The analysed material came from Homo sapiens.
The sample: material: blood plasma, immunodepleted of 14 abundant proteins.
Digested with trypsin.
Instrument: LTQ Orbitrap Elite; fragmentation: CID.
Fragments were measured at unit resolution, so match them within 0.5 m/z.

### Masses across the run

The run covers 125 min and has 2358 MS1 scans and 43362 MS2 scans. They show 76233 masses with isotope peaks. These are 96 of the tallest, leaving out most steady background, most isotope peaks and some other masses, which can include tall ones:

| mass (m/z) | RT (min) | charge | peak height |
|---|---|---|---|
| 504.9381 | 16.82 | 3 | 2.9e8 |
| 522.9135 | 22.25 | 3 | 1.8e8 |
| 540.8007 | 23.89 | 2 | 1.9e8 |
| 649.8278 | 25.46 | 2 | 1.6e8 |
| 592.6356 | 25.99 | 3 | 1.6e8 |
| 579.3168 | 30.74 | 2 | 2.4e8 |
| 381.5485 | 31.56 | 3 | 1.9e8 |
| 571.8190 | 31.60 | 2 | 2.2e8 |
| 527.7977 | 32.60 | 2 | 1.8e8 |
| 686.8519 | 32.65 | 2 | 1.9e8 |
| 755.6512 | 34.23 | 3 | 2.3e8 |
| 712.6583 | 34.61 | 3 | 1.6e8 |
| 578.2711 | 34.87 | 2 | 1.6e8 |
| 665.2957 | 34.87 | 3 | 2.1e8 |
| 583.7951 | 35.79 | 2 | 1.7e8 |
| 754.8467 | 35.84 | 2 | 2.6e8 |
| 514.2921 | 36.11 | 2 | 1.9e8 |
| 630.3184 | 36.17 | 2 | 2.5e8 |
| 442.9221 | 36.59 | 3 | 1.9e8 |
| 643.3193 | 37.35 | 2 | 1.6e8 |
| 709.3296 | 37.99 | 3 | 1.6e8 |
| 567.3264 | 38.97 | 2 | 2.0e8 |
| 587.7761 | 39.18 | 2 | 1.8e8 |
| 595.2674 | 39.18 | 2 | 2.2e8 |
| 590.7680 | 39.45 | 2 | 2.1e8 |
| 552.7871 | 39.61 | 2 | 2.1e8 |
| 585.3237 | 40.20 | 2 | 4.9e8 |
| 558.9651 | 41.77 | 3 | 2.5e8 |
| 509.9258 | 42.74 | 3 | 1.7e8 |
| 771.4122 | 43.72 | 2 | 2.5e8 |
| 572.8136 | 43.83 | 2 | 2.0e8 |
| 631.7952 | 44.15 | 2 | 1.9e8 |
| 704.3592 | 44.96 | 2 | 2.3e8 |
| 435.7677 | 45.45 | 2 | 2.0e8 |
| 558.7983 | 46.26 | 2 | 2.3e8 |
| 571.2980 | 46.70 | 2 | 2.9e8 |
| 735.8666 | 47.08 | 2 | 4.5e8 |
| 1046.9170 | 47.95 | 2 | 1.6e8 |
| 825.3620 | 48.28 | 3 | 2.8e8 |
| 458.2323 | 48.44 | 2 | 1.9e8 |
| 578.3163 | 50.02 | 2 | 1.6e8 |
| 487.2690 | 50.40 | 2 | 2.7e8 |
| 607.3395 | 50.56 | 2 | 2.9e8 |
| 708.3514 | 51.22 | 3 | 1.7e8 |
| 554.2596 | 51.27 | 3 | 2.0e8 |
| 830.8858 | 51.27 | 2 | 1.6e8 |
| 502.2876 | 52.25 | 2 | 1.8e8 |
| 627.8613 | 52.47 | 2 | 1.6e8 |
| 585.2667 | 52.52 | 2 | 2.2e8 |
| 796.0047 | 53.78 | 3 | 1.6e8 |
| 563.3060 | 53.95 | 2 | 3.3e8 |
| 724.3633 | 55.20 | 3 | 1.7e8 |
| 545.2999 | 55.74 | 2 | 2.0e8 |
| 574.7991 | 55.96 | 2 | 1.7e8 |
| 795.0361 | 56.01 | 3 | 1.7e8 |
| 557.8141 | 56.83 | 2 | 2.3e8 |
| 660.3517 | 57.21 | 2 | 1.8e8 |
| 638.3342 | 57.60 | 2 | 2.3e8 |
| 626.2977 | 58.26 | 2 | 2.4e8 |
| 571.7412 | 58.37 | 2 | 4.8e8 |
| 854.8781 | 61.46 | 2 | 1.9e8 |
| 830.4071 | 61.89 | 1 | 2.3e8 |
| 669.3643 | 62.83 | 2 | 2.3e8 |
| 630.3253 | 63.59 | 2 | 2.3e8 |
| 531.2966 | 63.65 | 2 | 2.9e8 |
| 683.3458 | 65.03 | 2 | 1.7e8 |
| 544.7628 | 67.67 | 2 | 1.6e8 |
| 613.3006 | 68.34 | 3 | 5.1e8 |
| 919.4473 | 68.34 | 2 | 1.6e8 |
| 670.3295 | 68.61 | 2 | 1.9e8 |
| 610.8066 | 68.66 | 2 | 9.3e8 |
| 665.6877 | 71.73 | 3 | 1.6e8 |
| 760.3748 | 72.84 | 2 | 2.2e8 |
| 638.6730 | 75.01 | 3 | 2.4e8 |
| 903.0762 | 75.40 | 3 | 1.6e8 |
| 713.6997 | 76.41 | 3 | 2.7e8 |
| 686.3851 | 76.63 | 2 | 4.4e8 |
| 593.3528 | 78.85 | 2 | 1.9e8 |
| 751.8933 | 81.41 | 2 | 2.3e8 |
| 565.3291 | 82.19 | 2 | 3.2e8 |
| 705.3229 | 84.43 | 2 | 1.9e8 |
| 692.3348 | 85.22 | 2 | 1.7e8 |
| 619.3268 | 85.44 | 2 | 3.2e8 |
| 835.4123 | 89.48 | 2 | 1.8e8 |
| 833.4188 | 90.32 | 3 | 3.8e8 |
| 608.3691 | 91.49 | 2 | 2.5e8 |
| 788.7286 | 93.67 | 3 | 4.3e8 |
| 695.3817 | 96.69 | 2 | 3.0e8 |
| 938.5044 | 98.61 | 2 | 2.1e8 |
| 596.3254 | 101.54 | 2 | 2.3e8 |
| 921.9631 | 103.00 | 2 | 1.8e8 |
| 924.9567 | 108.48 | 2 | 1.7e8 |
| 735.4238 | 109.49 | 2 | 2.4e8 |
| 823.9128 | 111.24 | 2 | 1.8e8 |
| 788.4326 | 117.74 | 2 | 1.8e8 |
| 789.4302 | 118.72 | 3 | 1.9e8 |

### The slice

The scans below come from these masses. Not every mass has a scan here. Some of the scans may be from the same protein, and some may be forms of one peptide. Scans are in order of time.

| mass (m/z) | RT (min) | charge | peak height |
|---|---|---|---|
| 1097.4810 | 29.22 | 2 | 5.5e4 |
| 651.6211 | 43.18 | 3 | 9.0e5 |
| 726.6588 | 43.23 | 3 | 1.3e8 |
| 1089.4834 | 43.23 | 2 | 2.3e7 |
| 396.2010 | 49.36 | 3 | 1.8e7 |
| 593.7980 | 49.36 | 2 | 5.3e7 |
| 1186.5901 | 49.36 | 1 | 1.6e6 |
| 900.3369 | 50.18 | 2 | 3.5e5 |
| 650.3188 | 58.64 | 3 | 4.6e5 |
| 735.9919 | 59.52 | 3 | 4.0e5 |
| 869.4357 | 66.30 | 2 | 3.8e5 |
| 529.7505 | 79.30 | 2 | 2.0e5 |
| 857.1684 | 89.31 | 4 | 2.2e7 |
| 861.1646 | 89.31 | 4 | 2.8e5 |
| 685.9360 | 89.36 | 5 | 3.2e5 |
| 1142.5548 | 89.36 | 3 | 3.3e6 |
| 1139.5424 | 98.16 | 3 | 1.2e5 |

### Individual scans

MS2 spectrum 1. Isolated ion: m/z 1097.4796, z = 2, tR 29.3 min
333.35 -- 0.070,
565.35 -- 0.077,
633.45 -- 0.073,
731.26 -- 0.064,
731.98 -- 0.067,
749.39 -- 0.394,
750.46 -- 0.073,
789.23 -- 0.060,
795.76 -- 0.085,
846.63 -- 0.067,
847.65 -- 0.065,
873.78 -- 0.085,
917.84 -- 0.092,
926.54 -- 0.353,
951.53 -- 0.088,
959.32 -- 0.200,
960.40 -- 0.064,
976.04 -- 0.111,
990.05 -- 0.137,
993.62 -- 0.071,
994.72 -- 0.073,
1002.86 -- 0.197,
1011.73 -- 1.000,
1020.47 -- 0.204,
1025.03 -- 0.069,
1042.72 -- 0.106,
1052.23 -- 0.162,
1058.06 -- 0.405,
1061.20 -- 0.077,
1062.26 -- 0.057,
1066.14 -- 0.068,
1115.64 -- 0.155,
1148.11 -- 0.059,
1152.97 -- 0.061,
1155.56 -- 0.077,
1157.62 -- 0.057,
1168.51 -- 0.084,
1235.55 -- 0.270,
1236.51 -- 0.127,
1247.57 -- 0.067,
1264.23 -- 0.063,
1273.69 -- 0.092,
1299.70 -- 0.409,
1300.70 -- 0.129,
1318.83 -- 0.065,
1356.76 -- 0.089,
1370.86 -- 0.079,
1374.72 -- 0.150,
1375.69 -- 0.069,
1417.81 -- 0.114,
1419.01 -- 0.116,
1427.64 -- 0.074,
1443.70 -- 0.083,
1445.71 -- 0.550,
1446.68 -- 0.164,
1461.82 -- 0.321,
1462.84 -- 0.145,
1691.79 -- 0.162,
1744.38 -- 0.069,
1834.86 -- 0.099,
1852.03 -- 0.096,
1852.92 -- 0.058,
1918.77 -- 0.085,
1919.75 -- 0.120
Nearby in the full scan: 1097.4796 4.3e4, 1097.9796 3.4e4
Peptide: GDAVC(cam)TESGW(ox)RPLPSC(cam)EEK
Chance of being right: 0.75
Annotation:
ion	m/z
y4	565.35
y6	749.39
y6 13C	750.46
y14++	846.63
y15++	926.54
y16++	976.04
y17++	1011.73
y9	1115.64
b11	1235.55
b11 13C	1236.51
y10-H2O	1299.70
y11-H2O	1356.76
y11	1374.72
y11 13C	1375.69
a13	1417.81
b13-H2O	1427.64
y12-H2O	1443.70
b13	1445.71
b13 13C	1446.68
y12	1461.82
y12 13C	1462.84
y14	1691.79
y15-NH3	1834.86
y15	1852.03
y15 13C	1852.92
b17	1918.77
b17 13C	1919.75

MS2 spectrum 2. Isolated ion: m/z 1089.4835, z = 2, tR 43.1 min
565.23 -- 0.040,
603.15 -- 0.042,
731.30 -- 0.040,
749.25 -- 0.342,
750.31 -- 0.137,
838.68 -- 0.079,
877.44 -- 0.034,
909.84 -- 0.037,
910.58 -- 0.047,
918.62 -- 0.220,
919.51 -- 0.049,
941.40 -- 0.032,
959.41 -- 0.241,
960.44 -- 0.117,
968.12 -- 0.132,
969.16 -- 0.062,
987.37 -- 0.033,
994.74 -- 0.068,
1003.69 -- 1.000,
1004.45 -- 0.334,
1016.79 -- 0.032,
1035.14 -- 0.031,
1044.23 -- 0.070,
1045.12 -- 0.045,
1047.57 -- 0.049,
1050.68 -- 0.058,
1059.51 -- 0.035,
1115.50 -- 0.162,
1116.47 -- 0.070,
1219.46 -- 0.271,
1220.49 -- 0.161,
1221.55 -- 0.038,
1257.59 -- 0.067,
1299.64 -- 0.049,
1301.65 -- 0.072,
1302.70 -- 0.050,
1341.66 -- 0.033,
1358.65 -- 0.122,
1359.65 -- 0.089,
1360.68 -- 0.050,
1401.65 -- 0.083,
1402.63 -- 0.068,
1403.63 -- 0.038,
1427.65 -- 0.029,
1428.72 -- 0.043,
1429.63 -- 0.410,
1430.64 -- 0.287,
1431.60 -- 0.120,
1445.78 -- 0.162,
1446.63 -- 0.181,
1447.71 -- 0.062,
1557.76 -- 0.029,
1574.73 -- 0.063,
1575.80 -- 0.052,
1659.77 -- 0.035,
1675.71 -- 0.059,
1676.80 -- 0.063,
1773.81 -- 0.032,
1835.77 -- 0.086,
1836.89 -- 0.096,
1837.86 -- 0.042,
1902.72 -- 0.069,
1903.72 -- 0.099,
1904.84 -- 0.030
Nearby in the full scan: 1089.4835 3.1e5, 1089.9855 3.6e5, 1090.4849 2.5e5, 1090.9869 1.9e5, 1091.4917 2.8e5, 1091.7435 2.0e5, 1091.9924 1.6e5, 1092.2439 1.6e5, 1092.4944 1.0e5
Peptide: GDAVC(cam)TESGWRPLPSC(cam)EEK
Chance of being right: 0.99
Annotation:
ion	m/z
y4	565.23
y6-H2O	731.30
y6	749.25
y6 13C	750.31
b9	877.44
y15++	918.62
y8-H2O	941.40
y8	959.41
y8 13C	960.44
y16++	968.12
y17++	1003.69
y9	1115.50
y9 13C	1116.47
b11	1219.46
b11 13C	1220.49
b12-NH3	1299.64
y10	1301.65
y10 13C	1302.70
y11-NH3	1341.66
y11	1358.65
y11 13C	1359.65
a13	1401.65
y12-H2O	1427.65
y12-NH3	1428.72
b13	1429.63
b13 13C	1430.64
y12	1445.78
y12 13C	1446.63
y13-NH3	1557.76
y13	1574.73
y13 13C	1575.80
y14	1675.71
y14 13C	1676.80
b16	1773.81
y15	1835.77
y15 13C	1836.89
b17	1902.72
b17 13C	1903.72

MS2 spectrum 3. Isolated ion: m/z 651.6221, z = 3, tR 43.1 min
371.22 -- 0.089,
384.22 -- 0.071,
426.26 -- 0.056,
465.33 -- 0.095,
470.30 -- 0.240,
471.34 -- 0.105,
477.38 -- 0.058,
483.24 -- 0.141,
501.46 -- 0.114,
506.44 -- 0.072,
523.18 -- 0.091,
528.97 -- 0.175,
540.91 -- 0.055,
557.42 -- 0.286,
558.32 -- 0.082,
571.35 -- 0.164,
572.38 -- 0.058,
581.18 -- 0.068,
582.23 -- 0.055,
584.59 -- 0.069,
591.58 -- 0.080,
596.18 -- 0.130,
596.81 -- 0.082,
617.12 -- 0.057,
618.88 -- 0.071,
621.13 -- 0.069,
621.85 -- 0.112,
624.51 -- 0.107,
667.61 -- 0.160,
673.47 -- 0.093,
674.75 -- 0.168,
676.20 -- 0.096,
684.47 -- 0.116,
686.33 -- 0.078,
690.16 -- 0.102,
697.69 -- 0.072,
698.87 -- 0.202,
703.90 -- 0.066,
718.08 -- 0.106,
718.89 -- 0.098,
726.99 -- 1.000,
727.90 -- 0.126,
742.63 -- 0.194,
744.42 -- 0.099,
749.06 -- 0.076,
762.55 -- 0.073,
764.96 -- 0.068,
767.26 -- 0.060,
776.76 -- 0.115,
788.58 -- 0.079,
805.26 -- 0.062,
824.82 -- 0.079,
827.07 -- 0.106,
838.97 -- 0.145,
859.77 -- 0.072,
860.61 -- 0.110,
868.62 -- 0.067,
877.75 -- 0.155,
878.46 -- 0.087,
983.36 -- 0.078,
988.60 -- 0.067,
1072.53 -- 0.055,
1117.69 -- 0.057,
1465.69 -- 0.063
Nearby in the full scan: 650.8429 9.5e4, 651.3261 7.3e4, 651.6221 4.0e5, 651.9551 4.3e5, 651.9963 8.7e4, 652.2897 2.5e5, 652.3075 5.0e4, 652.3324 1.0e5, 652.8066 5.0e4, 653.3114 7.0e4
Peptide: AQTTVTC(cam)M(ox)EN(deam)GWSPTPR
Chance of being right: 0.75
Not ruled out: AQTTVTC(cam)MEN(deam)GW(ox)SPTPR (confidence 0.15)
The fragments leave the site open.
Annotation (best match):
ion	m/z
b4-H2O	384.22
y4	470.30
y4 13C	471.34
b5-H2O	483.24
b5	501.46
y9++	523.18
y5	557.42
y5 13C	558.32
y10++	596.18
y11++	676.20
b12-H2O++	690.16
b12++	698.87
y12-H2O++	718.08
y12++	726.99
b13++	742.63
b7-H2O	744.42
b7	762.55
y13++	776.76
y14++	827.07
y15-H2O++	868.62
y15++	877.75
b13-H2O	1465.69

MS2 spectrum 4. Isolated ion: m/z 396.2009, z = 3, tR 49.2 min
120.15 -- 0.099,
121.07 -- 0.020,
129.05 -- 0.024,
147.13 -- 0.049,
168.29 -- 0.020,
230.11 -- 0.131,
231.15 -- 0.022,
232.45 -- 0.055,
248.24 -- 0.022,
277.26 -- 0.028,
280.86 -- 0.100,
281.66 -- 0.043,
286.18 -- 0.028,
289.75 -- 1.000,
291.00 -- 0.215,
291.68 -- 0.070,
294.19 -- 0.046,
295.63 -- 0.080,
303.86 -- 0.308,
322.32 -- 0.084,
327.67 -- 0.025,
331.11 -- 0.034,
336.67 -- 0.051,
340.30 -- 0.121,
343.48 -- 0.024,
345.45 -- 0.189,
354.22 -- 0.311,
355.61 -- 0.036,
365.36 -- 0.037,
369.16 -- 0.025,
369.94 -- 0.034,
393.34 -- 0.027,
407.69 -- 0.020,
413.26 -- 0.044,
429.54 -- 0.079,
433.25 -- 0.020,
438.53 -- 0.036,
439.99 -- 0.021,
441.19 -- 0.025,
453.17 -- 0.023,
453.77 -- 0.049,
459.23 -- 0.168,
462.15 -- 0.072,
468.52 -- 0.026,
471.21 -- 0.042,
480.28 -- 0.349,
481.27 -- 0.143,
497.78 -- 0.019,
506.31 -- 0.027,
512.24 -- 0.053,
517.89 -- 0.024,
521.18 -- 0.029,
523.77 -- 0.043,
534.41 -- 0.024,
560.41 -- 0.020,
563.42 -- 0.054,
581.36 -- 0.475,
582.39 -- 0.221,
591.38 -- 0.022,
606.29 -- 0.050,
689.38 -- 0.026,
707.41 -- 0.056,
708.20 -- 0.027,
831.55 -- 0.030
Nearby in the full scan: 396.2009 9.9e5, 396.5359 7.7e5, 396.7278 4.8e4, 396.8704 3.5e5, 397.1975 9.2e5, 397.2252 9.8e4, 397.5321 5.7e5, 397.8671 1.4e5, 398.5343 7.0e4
Peptide: TKNDFTWFK
Chance of being right: 0.99
Annotation:
ion	m/z
immonium F	120.15
y1	147.13
b2 or b4++	230.11
y4++	291.00
y2	294.19
b5++	303.86
b6-H2O++	345.45
b6++	354.22
b4-H2O	441.19
b4	459.23
y3	480.28
y3 13C	481.27
y4	581.36
y4 13C	582.39
b5	606.29
b6-H2O	689.38
b6	707.41

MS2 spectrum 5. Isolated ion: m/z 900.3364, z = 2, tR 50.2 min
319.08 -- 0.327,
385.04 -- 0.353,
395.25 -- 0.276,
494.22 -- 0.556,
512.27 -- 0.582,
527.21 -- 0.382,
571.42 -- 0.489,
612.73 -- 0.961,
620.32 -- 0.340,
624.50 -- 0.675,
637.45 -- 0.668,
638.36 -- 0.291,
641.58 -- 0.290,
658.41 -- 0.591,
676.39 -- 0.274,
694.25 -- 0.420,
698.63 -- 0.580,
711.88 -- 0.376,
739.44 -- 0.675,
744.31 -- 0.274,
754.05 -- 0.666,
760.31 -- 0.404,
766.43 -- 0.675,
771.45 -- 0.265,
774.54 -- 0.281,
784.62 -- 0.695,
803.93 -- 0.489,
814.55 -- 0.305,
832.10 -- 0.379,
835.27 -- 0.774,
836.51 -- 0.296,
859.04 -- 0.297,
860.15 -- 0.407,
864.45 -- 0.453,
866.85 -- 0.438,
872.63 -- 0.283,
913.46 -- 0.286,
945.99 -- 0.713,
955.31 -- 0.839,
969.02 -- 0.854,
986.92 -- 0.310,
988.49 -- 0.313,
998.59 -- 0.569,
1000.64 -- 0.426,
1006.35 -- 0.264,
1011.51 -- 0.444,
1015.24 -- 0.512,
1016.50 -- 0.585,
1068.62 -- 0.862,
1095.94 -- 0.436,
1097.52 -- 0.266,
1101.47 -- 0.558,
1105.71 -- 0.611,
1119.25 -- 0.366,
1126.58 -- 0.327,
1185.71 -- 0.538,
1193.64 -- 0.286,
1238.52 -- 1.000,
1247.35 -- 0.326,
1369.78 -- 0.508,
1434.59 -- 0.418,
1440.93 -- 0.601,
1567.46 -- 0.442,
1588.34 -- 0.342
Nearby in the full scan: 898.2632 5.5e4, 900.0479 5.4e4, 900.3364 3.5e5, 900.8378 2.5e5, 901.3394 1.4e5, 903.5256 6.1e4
Peptide: GDEEMHC(cam)SDDGFWSK
Chance of being right: 0.85
Annotation:
ion	m/z
y5	624.50
y11-H2O++	676.39
y6	739.44
y13++	814.55
b7	859.04
y9	1101.47
y10	1238.52
y11	1369.78

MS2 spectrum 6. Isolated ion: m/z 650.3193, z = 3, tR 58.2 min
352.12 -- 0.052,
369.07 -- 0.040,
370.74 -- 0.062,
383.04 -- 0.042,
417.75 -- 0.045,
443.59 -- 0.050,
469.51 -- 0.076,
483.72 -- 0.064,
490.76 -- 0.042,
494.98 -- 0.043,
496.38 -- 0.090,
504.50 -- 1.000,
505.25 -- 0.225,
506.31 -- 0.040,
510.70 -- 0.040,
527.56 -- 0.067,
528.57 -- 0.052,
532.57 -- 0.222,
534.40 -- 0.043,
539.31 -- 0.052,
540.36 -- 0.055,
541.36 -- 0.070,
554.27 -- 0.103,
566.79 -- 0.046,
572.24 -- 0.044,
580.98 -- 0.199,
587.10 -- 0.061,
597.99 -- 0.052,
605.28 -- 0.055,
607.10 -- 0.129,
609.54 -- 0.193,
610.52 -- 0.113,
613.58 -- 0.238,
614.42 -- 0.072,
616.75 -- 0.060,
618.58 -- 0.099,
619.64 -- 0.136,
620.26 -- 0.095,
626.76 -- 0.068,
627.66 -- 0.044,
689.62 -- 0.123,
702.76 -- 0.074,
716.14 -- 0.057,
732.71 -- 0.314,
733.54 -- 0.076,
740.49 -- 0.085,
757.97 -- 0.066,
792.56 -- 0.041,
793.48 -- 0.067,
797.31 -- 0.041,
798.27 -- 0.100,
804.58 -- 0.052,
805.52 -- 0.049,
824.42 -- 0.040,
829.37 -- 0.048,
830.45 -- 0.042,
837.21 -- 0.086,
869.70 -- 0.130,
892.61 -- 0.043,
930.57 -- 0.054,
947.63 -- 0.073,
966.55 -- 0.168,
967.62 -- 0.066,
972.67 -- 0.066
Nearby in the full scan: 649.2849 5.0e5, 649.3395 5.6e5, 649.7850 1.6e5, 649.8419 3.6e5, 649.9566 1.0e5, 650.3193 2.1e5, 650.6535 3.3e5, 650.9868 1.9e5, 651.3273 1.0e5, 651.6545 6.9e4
Peptide: unassigned

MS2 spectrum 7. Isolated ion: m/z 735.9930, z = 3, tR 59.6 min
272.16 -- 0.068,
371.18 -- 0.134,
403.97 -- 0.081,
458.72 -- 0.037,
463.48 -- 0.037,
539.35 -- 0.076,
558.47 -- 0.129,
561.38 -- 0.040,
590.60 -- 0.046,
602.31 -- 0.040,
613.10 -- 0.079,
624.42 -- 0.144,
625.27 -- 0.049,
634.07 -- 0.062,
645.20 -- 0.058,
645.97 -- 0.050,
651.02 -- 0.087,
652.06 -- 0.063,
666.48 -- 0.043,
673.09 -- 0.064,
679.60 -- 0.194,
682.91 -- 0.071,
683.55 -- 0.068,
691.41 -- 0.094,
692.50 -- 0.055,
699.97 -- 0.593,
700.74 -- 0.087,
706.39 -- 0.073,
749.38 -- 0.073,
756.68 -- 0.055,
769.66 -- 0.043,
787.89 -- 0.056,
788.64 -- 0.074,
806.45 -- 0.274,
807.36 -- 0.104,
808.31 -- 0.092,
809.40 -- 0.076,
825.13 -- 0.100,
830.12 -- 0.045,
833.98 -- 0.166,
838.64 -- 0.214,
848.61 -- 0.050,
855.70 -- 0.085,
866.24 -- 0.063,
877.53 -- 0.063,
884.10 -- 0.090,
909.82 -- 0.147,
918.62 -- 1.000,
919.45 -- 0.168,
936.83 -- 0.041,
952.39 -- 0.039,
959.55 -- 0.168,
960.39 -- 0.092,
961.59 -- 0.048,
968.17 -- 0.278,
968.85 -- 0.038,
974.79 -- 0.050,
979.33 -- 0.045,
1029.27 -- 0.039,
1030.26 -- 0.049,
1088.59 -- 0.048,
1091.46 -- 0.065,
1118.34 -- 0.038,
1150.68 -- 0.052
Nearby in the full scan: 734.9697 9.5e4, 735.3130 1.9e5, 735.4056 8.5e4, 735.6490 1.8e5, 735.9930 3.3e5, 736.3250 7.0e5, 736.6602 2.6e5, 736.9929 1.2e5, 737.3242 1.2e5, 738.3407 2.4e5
Compared with scan 2, this peptide measures about 28.00 Da heavier. The peaks in common include that scan's y6, y8, y15++ and y16++.
Peptide: (fo)-GDAVC(cam)TESGWRPLPSC(cam)EEK
Chance of being right: 0.85
Annotation:
ion	m/z
b3	272.16
b4	371.18
y9++	558.47
b11++	624.42
y11++	679.60
y6	749.38
y13++	787.89
y14++	838.64
y15++	918.62
y8	959.55
y8 13C	960.39
y16++	968.17
b10	1091.46

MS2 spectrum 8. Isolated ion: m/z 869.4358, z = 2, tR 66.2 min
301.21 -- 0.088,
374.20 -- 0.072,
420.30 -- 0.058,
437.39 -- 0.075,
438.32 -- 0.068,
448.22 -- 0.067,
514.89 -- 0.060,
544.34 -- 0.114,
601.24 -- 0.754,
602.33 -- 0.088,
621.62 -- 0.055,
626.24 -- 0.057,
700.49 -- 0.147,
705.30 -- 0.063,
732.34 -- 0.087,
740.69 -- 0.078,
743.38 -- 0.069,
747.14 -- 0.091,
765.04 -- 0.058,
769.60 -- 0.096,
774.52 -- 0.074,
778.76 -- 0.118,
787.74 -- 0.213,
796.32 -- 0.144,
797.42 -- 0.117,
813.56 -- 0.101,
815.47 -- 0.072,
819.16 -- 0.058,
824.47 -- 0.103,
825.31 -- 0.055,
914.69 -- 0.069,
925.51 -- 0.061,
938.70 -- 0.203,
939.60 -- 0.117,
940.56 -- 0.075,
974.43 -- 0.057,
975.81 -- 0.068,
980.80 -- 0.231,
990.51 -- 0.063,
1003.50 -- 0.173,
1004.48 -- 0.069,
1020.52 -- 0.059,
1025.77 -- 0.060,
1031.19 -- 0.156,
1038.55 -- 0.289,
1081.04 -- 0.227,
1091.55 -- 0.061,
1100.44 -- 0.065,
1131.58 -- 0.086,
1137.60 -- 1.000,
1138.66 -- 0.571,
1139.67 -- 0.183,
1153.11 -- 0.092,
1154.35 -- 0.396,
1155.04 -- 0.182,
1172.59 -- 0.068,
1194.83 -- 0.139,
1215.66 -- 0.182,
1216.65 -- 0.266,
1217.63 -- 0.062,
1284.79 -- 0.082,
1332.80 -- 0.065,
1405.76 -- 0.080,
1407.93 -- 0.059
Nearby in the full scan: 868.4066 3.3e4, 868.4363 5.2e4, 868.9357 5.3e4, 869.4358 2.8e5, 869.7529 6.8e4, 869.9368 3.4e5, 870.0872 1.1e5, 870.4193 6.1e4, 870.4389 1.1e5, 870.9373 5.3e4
Peptide: FSC(cam)KPGFTIVGPNSVQ
Chance of being right: 0.99
Annotation:
ion	m/z
y5	544.34
y6	601.24
y7	700.49
b14++	747.14
y8	813.56
b7	824.47
b7 13C	825.31
y9	914.69
b8	925.51
b9-H2O	1020.52
b9	1038.55
b10	1137.60
b10 13C	1138.66
y12	1215.66
b13	1405.76

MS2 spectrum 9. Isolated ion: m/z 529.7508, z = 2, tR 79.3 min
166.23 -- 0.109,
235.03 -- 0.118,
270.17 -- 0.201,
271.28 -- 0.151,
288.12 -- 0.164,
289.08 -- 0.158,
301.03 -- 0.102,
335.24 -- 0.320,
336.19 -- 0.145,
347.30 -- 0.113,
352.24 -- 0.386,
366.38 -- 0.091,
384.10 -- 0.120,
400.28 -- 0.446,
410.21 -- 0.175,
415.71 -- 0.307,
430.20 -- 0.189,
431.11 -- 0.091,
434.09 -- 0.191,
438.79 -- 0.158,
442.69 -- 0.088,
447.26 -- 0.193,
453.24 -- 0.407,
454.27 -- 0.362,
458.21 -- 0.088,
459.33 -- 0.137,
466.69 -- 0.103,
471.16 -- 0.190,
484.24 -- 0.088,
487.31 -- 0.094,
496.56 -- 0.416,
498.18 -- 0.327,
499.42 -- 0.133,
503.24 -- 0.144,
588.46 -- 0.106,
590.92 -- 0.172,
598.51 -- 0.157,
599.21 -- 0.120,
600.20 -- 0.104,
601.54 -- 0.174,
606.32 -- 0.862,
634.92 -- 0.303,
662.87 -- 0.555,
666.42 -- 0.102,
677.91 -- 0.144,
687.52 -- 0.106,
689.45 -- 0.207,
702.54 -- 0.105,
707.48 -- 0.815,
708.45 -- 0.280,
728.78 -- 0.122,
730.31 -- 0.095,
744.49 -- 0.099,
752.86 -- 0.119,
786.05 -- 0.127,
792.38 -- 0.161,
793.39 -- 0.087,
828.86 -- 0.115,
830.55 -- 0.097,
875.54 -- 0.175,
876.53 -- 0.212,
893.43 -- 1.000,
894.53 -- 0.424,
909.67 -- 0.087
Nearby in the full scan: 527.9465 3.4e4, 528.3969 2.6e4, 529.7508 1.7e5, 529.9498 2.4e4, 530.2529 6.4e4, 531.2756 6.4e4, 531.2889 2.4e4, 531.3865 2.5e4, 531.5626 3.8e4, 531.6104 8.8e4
Against scan 4, the neutral mass is about 128.09 Da lighter. Shared peaks include that scan's b4, b5 and b6. Shifted by that mass: scan 4's y2 to 166.23 (y1 here), y3 to 352.24 (y2 here), y4 to 453.24 (y3 here).
Peptide: TKNDFTWF
Chance of being right: 0.99
Annotation:
ion	m/z
y1	166.23
y2	352.24
y3	453.24
b4	459.33
b5	606.32
b6	707.48
b6 13C	708.45
b7	893.43
b7 13C	894.53

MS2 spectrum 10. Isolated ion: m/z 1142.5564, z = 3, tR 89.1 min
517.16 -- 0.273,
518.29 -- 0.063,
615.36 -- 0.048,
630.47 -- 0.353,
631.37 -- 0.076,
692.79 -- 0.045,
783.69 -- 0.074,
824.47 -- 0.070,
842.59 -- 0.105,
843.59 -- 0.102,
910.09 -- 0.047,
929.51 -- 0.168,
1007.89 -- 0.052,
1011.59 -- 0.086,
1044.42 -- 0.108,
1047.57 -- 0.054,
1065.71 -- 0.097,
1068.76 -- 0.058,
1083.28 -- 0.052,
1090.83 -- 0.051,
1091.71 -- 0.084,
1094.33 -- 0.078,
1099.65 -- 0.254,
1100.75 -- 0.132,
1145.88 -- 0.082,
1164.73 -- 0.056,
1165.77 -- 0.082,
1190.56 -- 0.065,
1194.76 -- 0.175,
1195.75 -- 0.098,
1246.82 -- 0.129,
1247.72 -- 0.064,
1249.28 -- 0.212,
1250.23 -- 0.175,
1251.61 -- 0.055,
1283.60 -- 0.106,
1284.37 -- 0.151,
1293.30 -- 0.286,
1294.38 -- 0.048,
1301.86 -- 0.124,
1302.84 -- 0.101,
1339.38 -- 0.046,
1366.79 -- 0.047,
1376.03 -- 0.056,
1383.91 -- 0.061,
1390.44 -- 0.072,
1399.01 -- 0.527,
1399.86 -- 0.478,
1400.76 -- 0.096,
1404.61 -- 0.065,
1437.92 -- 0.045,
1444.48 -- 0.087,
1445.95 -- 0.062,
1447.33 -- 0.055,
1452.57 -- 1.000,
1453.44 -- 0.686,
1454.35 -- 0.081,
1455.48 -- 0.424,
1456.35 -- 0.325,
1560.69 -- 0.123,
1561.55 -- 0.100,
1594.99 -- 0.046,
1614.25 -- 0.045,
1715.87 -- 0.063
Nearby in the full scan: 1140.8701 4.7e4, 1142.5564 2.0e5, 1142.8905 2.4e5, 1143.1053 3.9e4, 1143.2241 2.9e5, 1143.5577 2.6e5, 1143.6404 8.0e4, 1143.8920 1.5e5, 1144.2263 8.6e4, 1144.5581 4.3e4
Peptide: FSC(cam)KPGFTIVGPNSVQC(cam)YHFGLSPDLPIC(cam)K
Chance of being right: 0.90
Annotation:
ion	m/z
y4	517.16
y4 13C	518.29
y5	630.47
y5 13C	631.37
b7	824.47
y7	842.59
y8	929.51
b19++	1090.83
y10	1099.65
y10 13C	1100.75
b11 or y21++	1194.76
y11	1246.82
y11 13C	1247.72
b22++	1249.28
b23-H2O++	1283.60
y23++	1301.86
y12	1383.91
b25++	1399.01
y26++	1452.57
b26++	1455.48
b28++	1560.69

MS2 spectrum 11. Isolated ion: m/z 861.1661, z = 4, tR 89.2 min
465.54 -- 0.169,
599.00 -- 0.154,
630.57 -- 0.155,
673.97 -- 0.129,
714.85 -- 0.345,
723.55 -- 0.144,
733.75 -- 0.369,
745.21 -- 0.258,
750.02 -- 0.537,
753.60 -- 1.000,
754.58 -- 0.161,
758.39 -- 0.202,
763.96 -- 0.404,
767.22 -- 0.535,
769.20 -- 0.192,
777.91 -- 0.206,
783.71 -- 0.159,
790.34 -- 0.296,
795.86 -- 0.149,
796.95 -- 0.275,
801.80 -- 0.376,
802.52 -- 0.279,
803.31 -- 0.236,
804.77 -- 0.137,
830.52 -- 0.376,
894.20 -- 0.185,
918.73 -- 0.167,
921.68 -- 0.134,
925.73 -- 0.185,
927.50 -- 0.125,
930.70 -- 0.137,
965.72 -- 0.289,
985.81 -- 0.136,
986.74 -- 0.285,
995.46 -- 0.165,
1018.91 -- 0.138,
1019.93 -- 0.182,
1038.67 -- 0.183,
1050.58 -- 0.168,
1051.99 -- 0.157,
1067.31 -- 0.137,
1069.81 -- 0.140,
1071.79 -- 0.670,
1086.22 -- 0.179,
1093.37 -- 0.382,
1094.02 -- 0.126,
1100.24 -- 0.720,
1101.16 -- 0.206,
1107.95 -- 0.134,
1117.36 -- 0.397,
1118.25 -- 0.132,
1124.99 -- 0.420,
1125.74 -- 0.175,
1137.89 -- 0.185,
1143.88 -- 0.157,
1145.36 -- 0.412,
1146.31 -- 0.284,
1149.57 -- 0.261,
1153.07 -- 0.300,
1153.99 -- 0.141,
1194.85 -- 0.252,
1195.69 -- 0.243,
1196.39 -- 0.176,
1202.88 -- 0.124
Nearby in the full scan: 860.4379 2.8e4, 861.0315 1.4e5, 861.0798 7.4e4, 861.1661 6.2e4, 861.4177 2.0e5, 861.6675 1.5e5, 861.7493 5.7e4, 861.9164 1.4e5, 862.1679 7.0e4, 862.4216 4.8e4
Peptide: unassigned

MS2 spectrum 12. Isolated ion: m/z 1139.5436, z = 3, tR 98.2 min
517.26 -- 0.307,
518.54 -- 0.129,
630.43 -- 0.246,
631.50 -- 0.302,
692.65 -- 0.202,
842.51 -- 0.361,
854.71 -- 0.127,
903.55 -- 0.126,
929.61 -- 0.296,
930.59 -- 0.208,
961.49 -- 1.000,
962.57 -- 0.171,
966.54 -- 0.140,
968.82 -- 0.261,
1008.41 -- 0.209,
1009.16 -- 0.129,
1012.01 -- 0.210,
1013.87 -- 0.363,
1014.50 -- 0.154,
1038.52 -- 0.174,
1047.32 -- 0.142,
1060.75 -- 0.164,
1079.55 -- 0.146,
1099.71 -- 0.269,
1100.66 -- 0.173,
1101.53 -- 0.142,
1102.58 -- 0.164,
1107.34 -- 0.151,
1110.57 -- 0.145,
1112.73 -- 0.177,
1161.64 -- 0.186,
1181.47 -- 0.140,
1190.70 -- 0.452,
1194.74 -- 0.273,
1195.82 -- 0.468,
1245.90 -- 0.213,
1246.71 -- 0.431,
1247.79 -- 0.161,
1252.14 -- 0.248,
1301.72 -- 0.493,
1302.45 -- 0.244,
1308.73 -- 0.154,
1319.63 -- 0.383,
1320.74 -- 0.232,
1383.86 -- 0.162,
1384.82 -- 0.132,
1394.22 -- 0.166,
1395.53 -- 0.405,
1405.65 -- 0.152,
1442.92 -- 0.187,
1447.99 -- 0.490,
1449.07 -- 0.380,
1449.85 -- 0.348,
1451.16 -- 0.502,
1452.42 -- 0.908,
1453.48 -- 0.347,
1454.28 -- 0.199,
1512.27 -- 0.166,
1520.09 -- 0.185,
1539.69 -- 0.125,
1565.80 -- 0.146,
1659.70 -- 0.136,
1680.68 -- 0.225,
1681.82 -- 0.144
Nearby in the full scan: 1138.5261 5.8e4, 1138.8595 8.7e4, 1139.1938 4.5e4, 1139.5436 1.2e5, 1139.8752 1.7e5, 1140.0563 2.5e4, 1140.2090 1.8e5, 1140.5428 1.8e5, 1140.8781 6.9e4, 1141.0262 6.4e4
Peptide: FSC(cam)KPGFTIVGPNSVQC(triox)YHFGLSPDLPIC(cam)K
Chance of being right: 0.35
Annotation:
ion	m/z
y4	517.26
y5	630.43
y12++	692.65
y7	842.51
y8	929.61
y8 13C	930.59
y27+++ or b18-H2O++	1008.41
b9	1038.52
y10	1099.71
y10 13C	1100.66
b11	1194.74
y11	1246.71
y11 13C	1247.79
y12	1383.86
y12 13C	1384.82
b25++	1394.22
b13	1405.65
y26++	1447.99
b26++	1451.16

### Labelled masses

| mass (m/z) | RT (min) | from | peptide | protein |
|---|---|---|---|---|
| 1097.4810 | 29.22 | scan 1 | GDAVC(cam)TESGW(ox)RPLPSC(cam)EEK (uncertain) | CFH, if the peptide is right |
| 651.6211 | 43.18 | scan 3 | AQTTVTC(cam)M(ox)EN(deam)GWSPTPR (site uncertain) | CFH |
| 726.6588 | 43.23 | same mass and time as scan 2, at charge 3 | GDAVC(cam)TESGWRPLPSC(cam)EEK | CFH |
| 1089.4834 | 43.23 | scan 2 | GDAVC(cam)TESGWRPLPSC(cam)EEK | CFH |
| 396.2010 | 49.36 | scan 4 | TKNDFTWFK | CFH |
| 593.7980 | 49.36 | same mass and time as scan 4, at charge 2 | TKNDFTWFK | CFH |
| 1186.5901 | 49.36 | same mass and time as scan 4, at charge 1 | TKNDFTWFK | CFH |
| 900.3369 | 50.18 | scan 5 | GDEEMHC(cam)SDDGFWSK | CFH |
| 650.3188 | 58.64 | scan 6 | no label | - |
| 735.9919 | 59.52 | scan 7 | (fo)-GDAVC(cam)TESGWRPLPSC(cam)EEK | CFH |
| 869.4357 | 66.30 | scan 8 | FSC(cam)KPGFTIVGPNSVQ | CFH |
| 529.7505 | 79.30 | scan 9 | TKNDFTWF | CFH |
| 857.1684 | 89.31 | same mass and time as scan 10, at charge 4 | FSC(cam)KPGFTIVGPNSVQC(cam)YHFGLSPDLPIC(cam)K | CFH |
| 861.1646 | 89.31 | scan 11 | no label | - |
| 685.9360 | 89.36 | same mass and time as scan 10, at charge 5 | FSC(cam)KPGFTIVGPNSVQC(cam)YHFGLSPDLPIC(cam)K | CFH |
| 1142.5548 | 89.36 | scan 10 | FSC(cam)KPGFTIVGPNSVQC(cam)YHFGLSPDLPIC(cam)K | CFH |
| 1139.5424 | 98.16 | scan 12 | FSC(cam)KPGFTIVGPNSVQC(triox)YHFGLSPDLPIC(cam)K (only a guess) | CFH, if the peptide is right |

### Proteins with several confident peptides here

- Scans 2, 3, 4, 5, 7, 8, 9 and 10: 7 peptides of Complement factor H (CFH, P08603). These scans cover residues 186-200, 247-265, 425-441, 519-527 and 595-624 of its 1231 residues. Scans 1 and 12 may belong here too.